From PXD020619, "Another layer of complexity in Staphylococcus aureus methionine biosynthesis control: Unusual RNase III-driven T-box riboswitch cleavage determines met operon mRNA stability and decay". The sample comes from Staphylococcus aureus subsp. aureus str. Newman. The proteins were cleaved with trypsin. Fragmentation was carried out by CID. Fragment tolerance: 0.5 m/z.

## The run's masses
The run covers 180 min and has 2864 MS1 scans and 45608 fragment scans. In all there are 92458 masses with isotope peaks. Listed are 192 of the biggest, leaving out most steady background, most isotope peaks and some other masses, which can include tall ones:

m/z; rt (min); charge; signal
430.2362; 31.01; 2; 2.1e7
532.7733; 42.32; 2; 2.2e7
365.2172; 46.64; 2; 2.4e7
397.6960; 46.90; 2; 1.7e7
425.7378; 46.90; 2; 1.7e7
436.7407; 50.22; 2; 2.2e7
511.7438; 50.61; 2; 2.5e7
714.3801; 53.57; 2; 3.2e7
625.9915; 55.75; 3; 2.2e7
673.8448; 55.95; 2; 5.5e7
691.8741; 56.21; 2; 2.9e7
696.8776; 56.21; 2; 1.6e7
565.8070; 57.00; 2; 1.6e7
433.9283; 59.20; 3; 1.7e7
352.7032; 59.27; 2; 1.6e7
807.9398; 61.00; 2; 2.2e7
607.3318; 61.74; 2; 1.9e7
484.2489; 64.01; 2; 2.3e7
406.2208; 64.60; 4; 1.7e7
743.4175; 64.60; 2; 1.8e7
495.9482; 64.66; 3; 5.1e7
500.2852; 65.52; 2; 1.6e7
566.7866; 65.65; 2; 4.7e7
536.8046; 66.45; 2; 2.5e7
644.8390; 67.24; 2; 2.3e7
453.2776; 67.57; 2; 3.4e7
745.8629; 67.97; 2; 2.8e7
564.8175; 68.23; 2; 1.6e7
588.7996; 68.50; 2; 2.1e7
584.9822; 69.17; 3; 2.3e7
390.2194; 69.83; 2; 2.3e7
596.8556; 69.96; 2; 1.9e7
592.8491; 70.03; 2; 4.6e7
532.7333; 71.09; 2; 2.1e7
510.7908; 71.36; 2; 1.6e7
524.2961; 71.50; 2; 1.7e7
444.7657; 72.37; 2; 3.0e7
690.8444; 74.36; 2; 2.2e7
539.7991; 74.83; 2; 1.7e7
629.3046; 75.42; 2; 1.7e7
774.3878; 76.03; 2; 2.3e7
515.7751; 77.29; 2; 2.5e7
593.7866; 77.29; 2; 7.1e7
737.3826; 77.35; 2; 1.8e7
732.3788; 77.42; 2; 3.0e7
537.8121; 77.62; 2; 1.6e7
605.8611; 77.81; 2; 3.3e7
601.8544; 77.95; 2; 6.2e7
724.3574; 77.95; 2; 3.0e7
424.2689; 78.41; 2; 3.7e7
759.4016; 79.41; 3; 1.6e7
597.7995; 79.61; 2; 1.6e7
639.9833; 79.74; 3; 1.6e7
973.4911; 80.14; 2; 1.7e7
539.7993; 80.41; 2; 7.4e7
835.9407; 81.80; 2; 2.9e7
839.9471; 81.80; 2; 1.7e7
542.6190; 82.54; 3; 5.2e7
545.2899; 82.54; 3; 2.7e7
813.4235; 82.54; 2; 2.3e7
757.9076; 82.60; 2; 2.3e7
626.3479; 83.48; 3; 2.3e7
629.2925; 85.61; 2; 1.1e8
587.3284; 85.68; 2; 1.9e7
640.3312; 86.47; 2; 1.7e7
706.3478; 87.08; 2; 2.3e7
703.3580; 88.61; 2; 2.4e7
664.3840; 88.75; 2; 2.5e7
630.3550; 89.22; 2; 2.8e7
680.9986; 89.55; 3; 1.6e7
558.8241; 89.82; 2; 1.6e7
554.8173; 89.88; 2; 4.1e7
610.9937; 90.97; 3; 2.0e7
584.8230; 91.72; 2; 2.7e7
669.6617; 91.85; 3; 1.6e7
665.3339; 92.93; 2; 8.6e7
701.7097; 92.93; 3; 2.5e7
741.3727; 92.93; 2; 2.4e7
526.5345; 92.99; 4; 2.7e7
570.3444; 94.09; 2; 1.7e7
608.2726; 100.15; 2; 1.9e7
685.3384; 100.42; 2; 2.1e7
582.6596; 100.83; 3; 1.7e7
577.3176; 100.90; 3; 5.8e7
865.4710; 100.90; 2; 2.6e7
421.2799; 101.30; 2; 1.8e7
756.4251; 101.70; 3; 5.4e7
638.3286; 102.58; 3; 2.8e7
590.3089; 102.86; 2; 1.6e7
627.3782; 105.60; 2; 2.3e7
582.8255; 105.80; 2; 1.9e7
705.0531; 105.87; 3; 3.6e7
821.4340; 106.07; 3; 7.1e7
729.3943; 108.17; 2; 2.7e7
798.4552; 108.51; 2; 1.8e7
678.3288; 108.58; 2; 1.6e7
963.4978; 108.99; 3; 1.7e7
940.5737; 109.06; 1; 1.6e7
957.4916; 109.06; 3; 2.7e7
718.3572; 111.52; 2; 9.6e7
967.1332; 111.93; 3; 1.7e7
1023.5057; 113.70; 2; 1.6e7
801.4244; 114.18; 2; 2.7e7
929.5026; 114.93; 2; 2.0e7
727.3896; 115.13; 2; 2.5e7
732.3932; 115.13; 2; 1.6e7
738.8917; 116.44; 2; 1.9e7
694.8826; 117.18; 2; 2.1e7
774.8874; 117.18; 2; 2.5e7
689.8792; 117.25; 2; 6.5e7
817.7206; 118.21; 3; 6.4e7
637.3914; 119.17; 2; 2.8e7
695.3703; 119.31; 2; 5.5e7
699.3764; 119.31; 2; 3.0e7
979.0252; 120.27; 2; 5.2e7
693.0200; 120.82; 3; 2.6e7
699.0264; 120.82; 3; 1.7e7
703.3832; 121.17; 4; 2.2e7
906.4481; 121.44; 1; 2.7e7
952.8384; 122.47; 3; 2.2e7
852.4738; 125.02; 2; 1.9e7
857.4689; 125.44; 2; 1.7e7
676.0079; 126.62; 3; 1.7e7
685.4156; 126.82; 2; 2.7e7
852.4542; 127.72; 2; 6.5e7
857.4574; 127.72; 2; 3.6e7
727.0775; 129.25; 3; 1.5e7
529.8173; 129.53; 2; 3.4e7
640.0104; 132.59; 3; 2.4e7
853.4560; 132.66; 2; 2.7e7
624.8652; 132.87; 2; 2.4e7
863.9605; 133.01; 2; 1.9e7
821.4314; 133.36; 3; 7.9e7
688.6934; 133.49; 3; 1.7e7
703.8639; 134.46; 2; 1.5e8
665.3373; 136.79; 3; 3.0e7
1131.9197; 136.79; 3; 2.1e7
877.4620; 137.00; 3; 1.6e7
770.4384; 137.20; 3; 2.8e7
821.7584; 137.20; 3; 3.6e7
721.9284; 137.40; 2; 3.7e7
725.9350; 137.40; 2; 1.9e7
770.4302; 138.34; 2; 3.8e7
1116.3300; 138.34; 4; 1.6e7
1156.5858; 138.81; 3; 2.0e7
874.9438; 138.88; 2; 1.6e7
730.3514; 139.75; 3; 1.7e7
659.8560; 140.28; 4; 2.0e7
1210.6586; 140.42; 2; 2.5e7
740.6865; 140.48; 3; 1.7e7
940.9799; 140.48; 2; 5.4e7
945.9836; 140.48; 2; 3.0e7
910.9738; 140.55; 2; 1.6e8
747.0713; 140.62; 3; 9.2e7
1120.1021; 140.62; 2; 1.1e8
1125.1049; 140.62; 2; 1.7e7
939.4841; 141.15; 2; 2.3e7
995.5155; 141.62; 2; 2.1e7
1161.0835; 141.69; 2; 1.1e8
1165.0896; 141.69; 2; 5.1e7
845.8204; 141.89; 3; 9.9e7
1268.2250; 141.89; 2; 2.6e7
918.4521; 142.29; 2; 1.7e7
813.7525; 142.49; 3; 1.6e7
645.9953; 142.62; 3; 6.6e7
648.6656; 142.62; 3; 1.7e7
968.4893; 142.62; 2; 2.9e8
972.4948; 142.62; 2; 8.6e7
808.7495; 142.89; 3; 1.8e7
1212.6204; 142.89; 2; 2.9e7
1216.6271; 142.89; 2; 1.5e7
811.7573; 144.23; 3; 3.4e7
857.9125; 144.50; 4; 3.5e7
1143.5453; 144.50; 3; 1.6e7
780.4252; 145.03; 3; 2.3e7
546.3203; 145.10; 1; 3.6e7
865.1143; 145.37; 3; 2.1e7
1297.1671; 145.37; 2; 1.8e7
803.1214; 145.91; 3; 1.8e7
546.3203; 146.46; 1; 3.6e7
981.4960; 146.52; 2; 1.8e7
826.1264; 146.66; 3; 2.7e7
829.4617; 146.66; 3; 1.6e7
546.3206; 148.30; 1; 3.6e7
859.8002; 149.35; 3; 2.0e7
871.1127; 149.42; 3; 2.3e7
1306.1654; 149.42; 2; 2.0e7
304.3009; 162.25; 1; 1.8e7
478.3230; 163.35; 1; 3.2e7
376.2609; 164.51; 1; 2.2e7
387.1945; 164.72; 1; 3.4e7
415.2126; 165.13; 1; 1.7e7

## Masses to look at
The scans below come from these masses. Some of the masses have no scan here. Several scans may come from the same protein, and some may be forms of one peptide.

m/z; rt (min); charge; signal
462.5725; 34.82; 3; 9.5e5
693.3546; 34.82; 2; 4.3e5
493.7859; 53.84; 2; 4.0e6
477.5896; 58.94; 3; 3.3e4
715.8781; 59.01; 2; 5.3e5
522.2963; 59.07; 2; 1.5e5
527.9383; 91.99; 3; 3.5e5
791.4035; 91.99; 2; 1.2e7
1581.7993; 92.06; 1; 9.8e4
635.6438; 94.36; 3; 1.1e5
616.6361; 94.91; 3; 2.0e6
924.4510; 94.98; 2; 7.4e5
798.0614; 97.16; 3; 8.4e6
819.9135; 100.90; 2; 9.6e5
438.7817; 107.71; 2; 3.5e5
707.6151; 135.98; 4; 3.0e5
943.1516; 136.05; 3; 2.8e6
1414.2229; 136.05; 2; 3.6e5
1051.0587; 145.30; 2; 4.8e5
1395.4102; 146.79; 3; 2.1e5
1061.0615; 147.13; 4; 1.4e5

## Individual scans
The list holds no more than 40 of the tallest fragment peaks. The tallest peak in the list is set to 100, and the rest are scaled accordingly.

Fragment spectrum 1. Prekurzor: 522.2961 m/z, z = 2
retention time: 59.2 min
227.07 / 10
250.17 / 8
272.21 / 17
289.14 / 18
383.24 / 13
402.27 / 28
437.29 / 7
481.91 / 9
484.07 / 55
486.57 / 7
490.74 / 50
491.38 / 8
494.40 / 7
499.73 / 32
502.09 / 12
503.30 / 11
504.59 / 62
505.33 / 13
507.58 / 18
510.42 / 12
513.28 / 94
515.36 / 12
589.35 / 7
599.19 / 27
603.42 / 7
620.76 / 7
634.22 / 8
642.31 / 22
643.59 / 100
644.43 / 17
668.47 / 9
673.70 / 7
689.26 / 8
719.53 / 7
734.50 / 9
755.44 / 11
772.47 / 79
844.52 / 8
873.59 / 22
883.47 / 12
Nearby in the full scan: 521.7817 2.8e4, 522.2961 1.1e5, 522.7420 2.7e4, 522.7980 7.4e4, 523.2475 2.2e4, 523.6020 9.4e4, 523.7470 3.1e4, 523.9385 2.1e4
Leading candidate: (+57.02)-LTEQILNR
Match confidence: tentative
Close rivals: (+57.02)-ITEQILNR [speculative]
Protein: cysteine-S-conjugate beta-lyase (NWMN_0350, A0A0H3K6W7), if the peptide is right
Interpreted peaks, taking the likeliest candidate: b2+ at 272.21, y2+ at 289.14, b3-H2O+ at 383.24, y3+ at 402.27, y7++ at 437.29, precursor-H2O++ at 513.28, y4+ at 515.36, b5+ at 642.31, y5+ at 643.59, y5+ 13C at 644.43, b6+ at 755.44, y6+ at 772.47, y7+ at 873.59

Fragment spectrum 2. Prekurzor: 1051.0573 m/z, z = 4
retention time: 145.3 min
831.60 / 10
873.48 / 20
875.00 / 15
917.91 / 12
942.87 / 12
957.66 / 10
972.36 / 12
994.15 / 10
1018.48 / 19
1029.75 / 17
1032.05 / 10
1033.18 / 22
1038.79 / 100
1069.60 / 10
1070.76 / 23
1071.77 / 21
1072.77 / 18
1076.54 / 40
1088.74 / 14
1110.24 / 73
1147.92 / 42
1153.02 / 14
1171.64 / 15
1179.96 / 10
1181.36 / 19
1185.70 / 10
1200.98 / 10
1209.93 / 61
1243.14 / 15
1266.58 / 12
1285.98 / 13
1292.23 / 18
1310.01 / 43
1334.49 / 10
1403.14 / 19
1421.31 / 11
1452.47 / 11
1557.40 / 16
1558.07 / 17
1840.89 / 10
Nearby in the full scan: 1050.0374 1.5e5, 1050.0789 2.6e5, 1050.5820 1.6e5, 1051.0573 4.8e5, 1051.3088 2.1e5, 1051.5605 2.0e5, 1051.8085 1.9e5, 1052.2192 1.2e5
Leading candidate: AQQFVDALTLPLVSVSLGGVETILSHPATM(+15.99)SHAALPEEVR as its M+1 isotope
Match confidence: good
Protein: cysteine-S-conjugate beta-lyase (NWMN_0350, A0A0H3K6W7)
Interpreted peaks: y15++ at 831.60, b8+ at 873.48, y16++ at 875.00, y30+++ or y19++ at 1038.79, b10-H2O+ at 1069.60, y31+++ at 1076.54, y32+++ at 1110.24, y33+++ at 1147.92, y21++ at 1153.02, y34+++ at 1171.64, y22++ at 1181.36, y23++ or y35+++ at 1209.93, y25++ or b38+++ at 1310.01, y38+++ at 1334.49, y27++ at 1403.14, y28++ at 1452.47, y30++ at 1557.40

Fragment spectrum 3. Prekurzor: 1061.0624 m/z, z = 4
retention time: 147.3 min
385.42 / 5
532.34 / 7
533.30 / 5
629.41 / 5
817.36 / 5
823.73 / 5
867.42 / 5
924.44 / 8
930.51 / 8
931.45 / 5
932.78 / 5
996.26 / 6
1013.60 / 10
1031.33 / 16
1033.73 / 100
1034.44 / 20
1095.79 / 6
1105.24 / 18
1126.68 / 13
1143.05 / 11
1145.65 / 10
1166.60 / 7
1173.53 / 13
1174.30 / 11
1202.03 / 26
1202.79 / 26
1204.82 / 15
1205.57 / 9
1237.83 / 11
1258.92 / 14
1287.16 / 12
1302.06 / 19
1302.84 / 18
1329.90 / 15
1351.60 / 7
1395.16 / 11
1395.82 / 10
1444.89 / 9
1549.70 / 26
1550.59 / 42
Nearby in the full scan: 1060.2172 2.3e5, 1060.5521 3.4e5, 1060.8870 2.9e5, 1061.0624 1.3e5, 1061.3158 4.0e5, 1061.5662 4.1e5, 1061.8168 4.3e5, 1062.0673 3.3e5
Leading candidate: (+57.02)-AQQFVDALTLPLVSVSLGGVETILSHPATMSHAALPEEVR
Match confidence: speculative
Protein: cysteine-S-conjugate beta-lyase (NWMN_0350, A0A0H3K6W7), if the peptide is right
Interpreted peaks: y5+ at 629.41, b7+ at 817.36, y15++ at 823.73, b8+ at 930.51, b8+ 13C at 931.45, b9-H2O+ at 1013.60, b9+ at 1031.33, b10-H2O+ at 1126.68, y22++ at 1173.53, y23++ at 1202.03, y25++ at 1302.06, y26++ at 1351.60, y27++ at 1395.16, y30++ at 1549.70

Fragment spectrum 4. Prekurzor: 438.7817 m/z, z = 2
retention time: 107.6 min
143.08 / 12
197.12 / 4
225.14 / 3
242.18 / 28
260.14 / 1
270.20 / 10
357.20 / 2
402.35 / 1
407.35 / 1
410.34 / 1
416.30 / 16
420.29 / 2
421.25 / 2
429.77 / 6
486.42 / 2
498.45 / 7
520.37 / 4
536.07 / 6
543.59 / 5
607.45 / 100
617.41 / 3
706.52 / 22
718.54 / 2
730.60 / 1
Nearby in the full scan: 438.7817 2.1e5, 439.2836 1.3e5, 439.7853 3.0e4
Leading candidate: (+57.02)-IVSFLIK
Match confidence: good
Protein: cysteine-S-conjugate beta-lyase (NWMN_0350, A0A0H3K6W7)
Interpreted peaks: a1+ at 143.08, a2+ or y2-H2O+ at 242.18, b2+ at 270.20, b3+ at 357.20, precursor-H2O++ at 429.77, y4+ at 520.37, y5+ at 607.45, b5+ at 617.41, y6+ at 706.52

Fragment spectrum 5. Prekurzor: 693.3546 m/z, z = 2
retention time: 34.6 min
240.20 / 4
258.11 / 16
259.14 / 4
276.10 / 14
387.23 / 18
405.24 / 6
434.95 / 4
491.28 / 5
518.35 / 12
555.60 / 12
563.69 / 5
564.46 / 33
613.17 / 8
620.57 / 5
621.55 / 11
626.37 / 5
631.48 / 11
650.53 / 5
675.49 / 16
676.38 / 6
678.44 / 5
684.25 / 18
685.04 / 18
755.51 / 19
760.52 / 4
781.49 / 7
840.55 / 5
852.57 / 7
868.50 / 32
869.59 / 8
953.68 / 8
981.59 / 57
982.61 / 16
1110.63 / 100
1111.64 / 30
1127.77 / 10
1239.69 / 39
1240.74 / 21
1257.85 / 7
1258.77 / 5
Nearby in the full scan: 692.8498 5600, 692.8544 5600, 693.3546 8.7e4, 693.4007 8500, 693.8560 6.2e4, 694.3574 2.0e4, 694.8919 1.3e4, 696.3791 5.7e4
Leading candidate: SGNPNRELLEEK
Match confidence: firm
Protein: cysteine-S-conjugate beta-lyase (NWMN_0350, A0A0H3K6W7)
Interpreted peaks: y2+ at 276.10, y3-H2O+ at 387.23, y3+ at 405.24, b8++ at 434.95, y4+ at 518.35, y9++ at 564.46, b11++ at 620.57, y10++ at 621.55, b6+ at 626.37, y5+ at 631.48, precursor-H2O++ at 684.25, b7+ at 755.51, y6+ at 760.52, a8+ at 840.55, b8+ at 868.50, b8+ 13C at 869.59, a9+ at 953.68, b9+ at 981.59, b9+ 13C at 982.61, b10+ at 1110.63, b10+ 13C at 1111.64, y9+ at 1127.77, b11+ at 1239.69, b11+ 13C at 1240.74

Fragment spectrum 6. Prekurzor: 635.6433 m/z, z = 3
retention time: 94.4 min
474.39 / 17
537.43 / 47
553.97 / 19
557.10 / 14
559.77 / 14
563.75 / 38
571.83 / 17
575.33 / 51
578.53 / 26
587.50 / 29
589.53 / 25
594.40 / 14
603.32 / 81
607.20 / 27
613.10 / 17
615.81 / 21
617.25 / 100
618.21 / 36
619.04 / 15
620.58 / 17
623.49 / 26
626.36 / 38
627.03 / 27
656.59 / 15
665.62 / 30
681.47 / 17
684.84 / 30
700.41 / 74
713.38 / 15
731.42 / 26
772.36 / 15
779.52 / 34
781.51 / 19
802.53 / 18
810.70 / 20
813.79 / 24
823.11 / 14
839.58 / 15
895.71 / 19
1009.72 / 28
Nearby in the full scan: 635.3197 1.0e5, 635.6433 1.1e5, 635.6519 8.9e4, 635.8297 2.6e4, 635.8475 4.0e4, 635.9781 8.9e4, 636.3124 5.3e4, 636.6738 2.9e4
Leading candidate: (+57.02)-SGDHVILPDDVYGGTFR
Match confidence: speculative
Close rivals: SGDH(+57.02)VILPDDVYGGTFR [speculative]
Protein: cysteine-S-conjugate beta-lyase (NWMN_0350, A0A0H3K6W7), if the peptide is right
Interpreted peaks, taking the likeliest candidate: y5+ at 537.43, b10++ at 553.97, y10++ at 563.75, b11-H2O++ at 594.40, b11++ at 603.32, y11++ at 620.58, b12++ at 684.84, y6+ at 700.41, b13++ at 713.38, b7+ at 779.52, y7-H2O+ at 781.51

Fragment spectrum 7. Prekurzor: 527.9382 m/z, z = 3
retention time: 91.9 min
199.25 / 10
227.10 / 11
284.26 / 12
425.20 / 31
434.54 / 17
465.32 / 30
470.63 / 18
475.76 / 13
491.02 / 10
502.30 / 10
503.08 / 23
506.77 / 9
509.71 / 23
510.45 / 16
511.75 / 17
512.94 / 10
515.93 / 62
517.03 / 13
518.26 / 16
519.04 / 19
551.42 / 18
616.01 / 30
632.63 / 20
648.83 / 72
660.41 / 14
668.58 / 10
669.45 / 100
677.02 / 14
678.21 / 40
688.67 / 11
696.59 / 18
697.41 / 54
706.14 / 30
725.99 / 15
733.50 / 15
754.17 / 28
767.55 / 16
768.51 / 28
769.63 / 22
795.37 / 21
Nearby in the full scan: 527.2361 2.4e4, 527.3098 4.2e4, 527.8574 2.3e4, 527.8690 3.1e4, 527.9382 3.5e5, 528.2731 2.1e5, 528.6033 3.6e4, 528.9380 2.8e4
Leading candidate: LIYIETPSNPC(+57.02)FK
Match confidence: good
Protein: cysteine-S-conjugate beta-lyase (NWMN_0350, A0A0H3K6W7)
Interpreted peaks: a2+ at 199.25, b2+ at 227.10, y7++ at 425.20, y8++ at 475.76, y4+ at 551.42, b5+ at 632.63, y11++ at 678.21, b6+ at 733.50

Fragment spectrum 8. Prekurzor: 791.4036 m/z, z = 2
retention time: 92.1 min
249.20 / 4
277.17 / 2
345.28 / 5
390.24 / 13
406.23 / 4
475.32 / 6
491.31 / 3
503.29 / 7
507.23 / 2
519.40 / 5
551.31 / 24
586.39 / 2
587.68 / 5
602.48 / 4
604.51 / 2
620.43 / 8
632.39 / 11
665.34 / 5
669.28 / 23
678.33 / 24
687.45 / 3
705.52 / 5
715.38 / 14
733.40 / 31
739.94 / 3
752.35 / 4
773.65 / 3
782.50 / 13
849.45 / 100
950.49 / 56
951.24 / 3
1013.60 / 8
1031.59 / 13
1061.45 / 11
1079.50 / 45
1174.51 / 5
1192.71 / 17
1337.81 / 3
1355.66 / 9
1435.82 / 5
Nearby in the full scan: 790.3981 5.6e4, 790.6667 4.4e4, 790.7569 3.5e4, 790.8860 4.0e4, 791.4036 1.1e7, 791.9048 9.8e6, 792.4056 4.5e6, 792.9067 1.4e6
The same neutral mass as scan 7, at another charge and at about the same time. The peaks in common include that scan's b5+, b6+, y4+ and y11++.
Leading candidate: LIYIETPSNPC(+57.02)FK
Match confidence: firm
Protein: cysteine-S-conjugate beta-lyase (NWMN_0350, A0A0H3K6W7)
Interpreted peaks: y2-NH3+ at 277.17, b3+ at 390.24, a4+ at 475.32, b4+ at 503.29, y4+ at 551.31, a5+ at 604.51, b5+ at 632.39, y5+ at 665.34, y11-H2O++ at 669.28, y11++ at 678.33, a6+ at 705.52, b6-H2O+ at 715.38, b6+ at 733.40, y6+ at 752.35, precursor-H2O++ at 782.50, y7+ at 849.45, y8+ at 950.49, b9-H2O+ at 1013.60, b9+ at 1031.59, y9-H2O+ at 1061.45, y9+ at 1079.50, y10-H2O+ at 1174.51, y10+ at 1192.71, y11+ at 1355.66, b12+ at 1435.82

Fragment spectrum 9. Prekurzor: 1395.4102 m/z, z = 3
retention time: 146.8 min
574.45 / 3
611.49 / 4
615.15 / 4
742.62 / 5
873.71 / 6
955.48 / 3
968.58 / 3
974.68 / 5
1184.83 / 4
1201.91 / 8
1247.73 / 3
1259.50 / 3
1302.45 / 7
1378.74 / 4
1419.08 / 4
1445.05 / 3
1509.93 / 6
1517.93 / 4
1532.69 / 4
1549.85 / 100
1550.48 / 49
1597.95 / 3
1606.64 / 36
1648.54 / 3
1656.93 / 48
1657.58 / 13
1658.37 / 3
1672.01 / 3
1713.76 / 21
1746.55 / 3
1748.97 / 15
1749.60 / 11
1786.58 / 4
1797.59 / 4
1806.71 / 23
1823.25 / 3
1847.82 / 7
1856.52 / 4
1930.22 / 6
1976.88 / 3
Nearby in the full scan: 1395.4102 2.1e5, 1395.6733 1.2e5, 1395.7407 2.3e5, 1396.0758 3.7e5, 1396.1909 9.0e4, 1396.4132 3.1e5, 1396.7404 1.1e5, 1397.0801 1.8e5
Leading candidate: AQQFVDALTLPLVSVSLGGVETILSHPATMSHAALPEEVR
Match confidence: tentative
Protein: cysteine-S-conjugate beta-lyase (NWMN_0350, A0A0H3K6W7), if the peptide is right
Interpreted peaks: b5+ at 574.45, y5-H2O+ at 611.49, b8+ at 873.71, b9+ at 974.68, b11+ at 1184.83, y23++ at 1201.91, b18-NH3+ at 1823.25

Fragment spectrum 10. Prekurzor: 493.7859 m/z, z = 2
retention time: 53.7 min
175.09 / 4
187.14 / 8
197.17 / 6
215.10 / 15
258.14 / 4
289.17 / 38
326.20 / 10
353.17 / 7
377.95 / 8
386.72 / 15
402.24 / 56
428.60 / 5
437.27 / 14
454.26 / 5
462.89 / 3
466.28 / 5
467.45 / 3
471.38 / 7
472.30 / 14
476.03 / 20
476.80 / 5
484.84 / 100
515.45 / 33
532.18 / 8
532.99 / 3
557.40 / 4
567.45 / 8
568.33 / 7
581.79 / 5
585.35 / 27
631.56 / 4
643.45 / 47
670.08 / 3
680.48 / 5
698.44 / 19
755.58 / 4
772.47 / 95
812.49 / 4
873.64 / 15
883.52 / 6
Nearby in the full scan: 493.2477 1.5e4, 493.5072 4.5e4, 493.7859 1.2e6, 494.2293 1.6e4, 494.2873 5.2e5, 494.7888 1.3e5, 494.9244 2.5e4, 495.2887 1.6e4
Leading candidate: LTEQILNR
Match confidence: tentative
Close rivals: ITEQILNR [tentative]
Protein: cysteine-S-conjugate beta-lyase (NWMN_0350, A0A0H3K6W7)
Interpreted peaks, taking the likeliest candidate: y1+ at 175.09, a2+ at 187.14, b2-H2O+ at 197.17, b2+ at 215.10, y2+ at 289.17, b3-H2O+ at 326.20, y6++ at 386.72, y3+ at 402.24, y7++ at 437.27, b4-H2O+ at 454.26, b4+ at 472.30, precursor-H2O++ at 484.84, y4+ at 515.45, a5+ at 557.40, b5-H2O+ at 567.45, b5+ at 585.35, y5+ at 643.45, b6-H2O+ at 680.48, b6+ at 698.44, y6+ at 772.47, b7+ at 812.49, y7+ at 873.64

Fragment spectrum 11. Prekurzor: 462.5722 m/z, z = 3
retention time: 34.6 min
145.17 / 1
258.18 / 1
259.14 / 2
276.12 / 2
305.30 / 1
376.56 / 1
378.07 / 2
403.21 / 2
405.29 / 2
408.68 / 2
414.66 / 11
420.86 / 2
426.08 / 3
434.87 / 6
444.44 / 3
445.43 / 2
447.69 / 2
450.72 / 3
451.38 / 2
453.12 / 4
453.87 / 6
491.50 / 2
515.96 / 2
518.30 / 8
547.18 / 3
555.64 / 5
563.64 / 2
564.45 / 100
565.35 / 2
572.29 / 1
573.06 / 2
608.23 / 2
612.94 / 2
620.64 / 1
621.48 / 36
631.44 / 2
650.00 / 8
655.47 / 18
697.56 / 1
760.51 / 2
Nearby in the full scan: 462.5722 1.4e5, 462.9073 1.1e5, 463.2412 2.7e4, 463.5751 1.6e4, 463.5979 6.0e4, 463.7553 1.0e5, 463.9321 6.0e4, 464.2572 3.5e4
The same neutral mass as scan 5, in a different charge state and at about the same time. Recurring here: that scan's b8++, y3+, y4+, y9++ and y10++.
Leading candidate: SGNPNRELLEEK
Match confidence: firm
Protein: cysteine-S-conjugate beta-lyase (NWMN_0350, A0A0H3K6W7)
Interpreted peaks: y3+ at 405.29, y10+++ at 414.66, b8++ at 434.87, b5-NH3+ at 453.12, y8++ at 515.96, y4+ at 518.30, y9++ at 564.45, y10++ at 621.48, y11++ at 650.00

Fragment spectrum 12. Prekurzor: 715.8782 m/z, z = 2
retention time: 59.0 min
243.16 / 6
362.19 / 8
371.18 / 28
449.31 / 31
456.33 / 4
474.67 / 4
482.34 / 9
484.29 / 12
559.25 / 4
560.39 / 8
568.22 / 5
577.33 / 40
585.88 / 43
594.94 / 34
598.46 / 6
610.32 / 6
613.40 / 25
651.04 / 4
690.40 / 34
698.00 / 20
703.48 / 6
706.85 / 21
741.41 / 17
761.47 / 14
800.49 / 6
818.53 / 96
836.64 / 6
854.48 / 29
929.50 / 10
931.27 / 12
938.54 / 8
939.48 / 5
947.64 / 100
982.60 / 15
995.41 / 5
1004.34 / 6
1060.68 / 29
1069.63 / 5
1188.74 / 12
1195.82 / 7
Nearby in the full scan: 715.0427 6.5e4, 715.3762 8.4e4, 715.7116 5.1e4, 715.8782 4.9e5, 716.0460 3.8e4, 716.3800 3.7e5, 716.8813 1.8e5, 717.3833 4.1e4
Leading candidate: LEQIEGAIQSNTK
Match confidence: firm
Protein: cysteine-S-conjugate beta-lyase (NWMN_0350, A0A0H3K6W7)
Interpreted peaks: b2+ at 243.16, y3+ at 362.19, b3+ at 371.18, y4+ at 449.31, a4+ at 456.33, b4+ at 484.29, y5-H2O+ at 559.25, y5-NH3+ at 560.39, y5+ at 577.33, y11-H2O++ at 585.88, y11++ at 594.94, b5+ at 613.40, y6+ at 690.40, precursor-H2O++ at 706.85, b7+ at 741.41, y7+ at 761.47, y8-H2O+ at 800.49, y8+ at 818.53, b8-H2O+ at 836.64, b8+ at 854.48, y9-H2O+ at 929.50, y9+ at 947.64, b9+ at 982.60, y10+ at 1060.68, b10+ at 1069.63, y11+ at 1188.74

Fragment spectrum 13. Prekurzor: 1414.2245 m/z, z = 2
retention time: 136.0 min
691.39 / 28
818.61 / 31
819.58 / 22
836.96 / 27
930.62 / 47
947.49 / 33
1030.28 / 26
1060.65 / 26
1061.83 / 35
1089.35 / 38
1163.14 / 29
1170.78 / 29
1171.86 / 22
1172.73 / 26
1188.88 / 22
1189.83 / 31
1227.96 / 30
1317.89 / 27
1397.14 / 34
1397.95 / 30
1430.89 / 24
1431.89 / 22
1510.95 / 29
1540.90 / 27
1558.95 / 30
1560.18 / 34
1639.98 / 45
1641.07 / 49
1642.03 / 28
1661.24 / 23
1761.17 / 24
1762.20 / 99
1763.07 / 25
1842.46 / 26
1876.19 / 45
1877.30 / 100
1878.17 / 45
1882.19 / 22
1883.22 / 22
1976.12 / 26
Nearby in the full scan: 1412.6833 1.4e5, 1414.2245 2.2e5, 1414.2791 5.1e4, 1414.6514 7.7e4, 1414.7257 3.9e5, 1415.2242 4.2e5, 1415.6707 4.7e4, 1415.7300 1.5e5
Compared with scan 12, this peptide measures about 1396.69 Da heavier. Shared peaks include that scan's y8+, y9+, y10+ and y11+. Shifted by that mass: scan 12's b2+ to 1639.98 (b14+ here).
Leading candidate: FNIEFTTVDTTKLEQIEGAIQSNTK
Match confidence: good
Protein: cysteine-S-conjugate beta-lyase (NWMN_0350, A0A0H3K6W7)
Interpreted peaks: y8+ at 818.61, y9-NH3+ at 930.62, y9+ at 947.49, y10+ at 1060.65, y20++ at 1089.35, y11-H2O+ at 1170.78, y11-H2O+ 13C at 1171.86, y11+ at 1188.88, y12+ at 1317.89, y13+ at 1430.89, y13+ 13C at 1431.89, b13+ at 1510.95, y14-H2O+ at 1540.90, y14+ at 1558.95, b14+ at 1639.98, b14+ 13C at 1641.07, y16+ at 1761.17, y17+ at 1876.19

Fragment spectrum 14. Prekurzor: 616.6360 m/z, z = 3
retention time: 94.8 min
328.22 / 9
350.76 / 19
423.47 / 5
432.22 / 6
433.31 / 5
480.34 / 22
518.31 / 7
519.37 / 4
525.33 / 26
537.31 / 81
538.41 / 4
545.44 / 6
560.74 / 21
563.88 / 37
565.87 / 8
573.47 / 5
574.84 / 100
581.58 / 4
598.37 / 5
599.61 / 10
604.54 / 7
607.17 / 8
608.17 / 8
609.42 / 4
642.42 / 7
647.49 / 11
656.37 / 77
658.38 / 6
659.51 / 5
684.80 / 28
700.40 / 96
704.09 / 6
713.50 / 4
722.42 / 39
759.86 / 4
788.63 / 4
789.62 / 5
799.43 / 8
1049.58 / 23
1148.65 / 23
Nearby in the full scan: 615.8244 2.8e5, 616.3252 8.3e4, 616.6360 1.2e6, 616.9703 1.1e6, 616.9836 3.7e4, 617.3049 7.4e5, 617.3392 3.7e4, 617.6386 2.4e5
Leading candidate: SGDHVILPDDVYGGTFR
Match confidence: good
Protein: cysteine-S-conjugate beta-lyase (NWMN_0350, A0A0H3K6W7)
Interpreted peaks: y6++ at 350.76, y4+ at 480.34, b10++ at 525.33, y5+ at 537.31, y5+ 13C at 538.41, y10++ at 563.88, b11-H2O++ at 565.87, b11++ at 574.84, b6+ at 609.42, b12-H2O++ at 647.49, b12++ at 656.37, b13++ at 684.80, y6+ at 700.40, b14++ at 713.50, b7+ at 722.42, y7+ at 799.43, b10+ at 1049.58, b11+ at 1148.65

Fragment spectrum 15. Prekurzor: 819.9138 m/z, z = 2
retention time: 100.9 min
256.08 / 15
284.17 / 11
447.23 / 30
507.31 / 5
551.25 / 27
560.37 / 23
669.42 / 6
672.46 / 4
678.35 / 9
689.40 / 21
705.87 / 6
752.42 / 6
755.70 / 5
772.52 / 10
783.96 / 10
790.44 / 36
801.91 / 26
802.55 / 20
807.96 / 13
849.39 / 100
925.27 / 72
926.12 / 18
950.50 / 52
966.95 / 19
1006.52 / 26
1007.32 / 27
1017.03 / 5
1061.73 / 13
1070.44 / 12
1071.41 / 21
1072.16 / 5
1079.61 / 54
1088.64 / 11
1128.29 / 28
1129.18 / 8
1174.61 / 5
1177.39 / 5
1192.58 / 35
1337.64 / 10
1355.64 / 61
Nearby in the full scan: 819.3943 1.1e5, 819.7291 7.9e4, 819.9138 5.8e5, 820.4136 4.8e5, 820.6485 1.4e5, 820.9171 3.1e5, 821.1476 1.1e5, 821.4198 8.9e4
Compared with scan 7, this peptide measures about 57.02 Da heavier. The peaks in common include that scan's y4+ and y11++. Shifted by that mass: that scan's b2+ to 284.17, b5+ to 689.40, b6+ to 790.44.
Leading candidate: (+57.02)-LIYIETPSNPC(+57.02)FK
Match confidence: fair
Protein: cysteine-S-conjugate beta-lyase (NWMN_0350, A0A0H3K6W7), if the peptide is right
Interpreted peaks: a2+ at 256.08, b2+ at 284.17, b3+ at 447.23, y4+ at 551.25, b4+ at 560.37, y11-H2O++ at 669.42, b5-NH3+ at 672.46, y11++ at 678.35, b5+ at 689.40, y6+ at 752.42, b6-H2O+ at 772.52, b6+ at 790.44, y7+ at 849.39, y8+ at 950.50, y9+ at 1079.61, b9+ at 1088.64, y10-H2O+ at 1174.61, y10+ at 1192.58, y11-H2O+ at 1337.64, y11+ at 1355.64

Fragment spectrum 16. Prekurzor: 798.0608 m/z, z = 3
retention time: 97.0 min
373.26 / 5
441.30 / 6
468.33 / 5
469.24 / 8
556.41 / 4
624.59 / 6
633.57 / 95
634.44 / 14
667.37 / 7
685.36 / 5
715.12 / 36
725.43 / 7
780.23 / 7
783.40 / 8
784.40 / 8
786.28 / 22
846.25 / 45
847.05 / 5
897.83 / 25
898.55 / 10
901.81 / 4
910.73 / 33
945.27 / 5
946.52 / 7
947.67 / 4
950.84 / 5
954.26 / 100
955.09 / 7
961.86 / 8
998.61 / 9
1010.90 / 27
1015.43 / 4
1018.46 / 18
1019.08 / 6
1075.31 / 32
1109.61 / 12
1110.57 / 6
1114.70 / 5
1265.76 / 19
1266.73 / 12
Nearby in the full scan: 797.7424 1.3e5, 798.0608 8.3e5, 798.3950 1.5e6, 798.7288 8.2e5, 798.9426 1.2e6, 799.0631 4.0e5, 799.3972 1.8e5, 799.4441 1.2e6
Leading candidate: QDEISEVYYPGLTATHLEQAK
Match confidence: fair
Close rivals: QDEISEVYYPGLTTAHLEQAK [speculative]
Interpreted peaks, taking the likeliest candidate: b3+ at 373.26, b4-H2O+ at 468.33, b4-NH3+ at 469.24, y12-H2O++ at 624.59, y12++ at 633.57, b6-NH3+ at 685.36, y13++ at 715.12, y6+ at 725.43, b7-H2O+ at 783.40, y15++ at 846.25, y8+ at 897.83, y16++ at 910.73, b8-H2O+ at 946.52, b8-H2O+ 13C at 947.67, y17++ at 954.26, y9+ at 998.61, y18++ at 1010.90, y19++ at 1075.31, b9-H2O+ at 1109.61, b20-H2O++ at 1114.70, y12+ at 1265.76, y12+ 13C at 1266.73

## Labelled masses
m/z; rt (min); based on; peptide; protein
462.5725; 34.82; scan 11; SGNPNRELLEEK; cysteine-S-conjugate beta-lyase (A0A0H3K6W7)
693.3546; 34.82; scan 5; SGNPNRELLEEK; cysteine-S-conjugate beta-lyase (A0A0H3K6W7)
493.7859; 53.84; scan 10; LTEQILNR (I or L uncertain); cysteine-S-conjugate beta-lyase (A0A0H3K6W7)
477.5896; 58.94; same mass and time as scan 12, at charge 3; LEQIEGAIQSNTK; cysteine-S-conjugate beta-lyase (A0A0H3K6W7)
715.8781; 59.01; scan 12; LEQIEGAIQSNTK; cysteine-S-conjugate beta-lyase (A0A0H3K6W7)
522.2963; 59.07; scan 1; (+57.02)-LTEQILNR (uncertain); cysteine-S-conjugate beta-lyase (A0A0H3K6W7), if the peptide is right
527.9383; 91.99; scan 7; LIYIETPSNPC(+57.02)FK; cysteine-S-conjugate beta-lyase (A0A0H3K6W7)
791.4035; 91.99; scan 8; LIYIETPSNPC(+57.02)FK; cysteine-S-conjugate beta-lyase (A0A0H3K6W7)
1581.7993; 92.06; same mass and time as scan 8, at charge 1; LIYIETPSNPC(+57.02)FK; cysteine-S-conjugate beta-lyase (A0A0H3K6W7)
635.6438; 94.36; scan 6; (+57.02)-SGDHVILPDDVYGGTFR (only a guess); cysteine-S-conjugate beta-lyase (A0A0H3K6W7), if the peptide is right
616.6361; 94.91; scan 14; SGDHVILPDDVYGGTFR; cysteine-S-conjugate beta-lyase (A0A0H3K6W7)
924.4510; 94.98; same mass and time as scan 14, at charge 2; SGDHVILPDDVYGGTFR; cysteine-S-conjugate beta-lyase (A0A0H3K6W7)
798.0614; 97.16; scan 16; QDEISEVYYPGLTATHLEQAK (uncertain); -
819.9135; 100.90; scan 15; (+57.02)-LIYIETPSNPC(+57.02)FK (uncertain); cysteine-S-conjugate beta-lyase (A0A0H3K6W7), if the peptide is right
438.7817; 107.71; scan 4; (+57.02)-IVSFLIK; cysteine-S-conjugate beta-lyase (A0A0H3K6W7)
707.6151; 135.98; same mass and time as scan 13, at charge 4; FNIEFTTVDTTKLEQIEGAIQSNTK; cysteine-S-conjugate beta-lyase (A0A0H3K6W7)
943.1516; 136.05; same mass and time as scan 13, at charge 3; FNIEFTTVDTTKLEQIEGAIQSNTK; cysteine-S-conjugate beta-lyase (A0A0H3K6W7)
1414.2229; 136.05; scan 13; FNIEFTTVDTTKLEQIEGAIQSNTK; cysteine-S-conjugate beta-lyase (A0A0H3K6W7)
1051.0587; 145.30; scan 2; AQQFVDALTLPLVSVSLGGVETILSHPATM(+15.99)SHAALPEEVR as its M+1 isotope; cysteine-S-conjugate beta-lyase (A0A0H3K6W7)
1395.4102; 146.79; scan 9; AQQFVDALTLPLVSVSLGGVETILSHPATMSHAALPEEVR (uncertain); cysteine-S-conjugate beta-lyase (A0A0H3K6W7), if the peptide is right
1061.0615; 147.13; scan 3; (+57.02)-AQQFVDALTLPLVSVSLGGVETILSHPATMSHAALPEEVR (only a guess); cysteine-S-conjugate beta-lyase (A0A0H3K6W7), if the peptide is right

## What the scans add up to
- Scans 2, 4, 5, 7, 8, 10, 11, 12, 13 and 14: 8 peptides of cysteine-S-conjugate beta-lyase (NWMN_0350, A0A0H3K6W7). These scans cover residues 48-59, 88-150, 260-266 and 303-342 of its 386 residues. Scans 1, 3, 6, 9 and 15 may belong here too.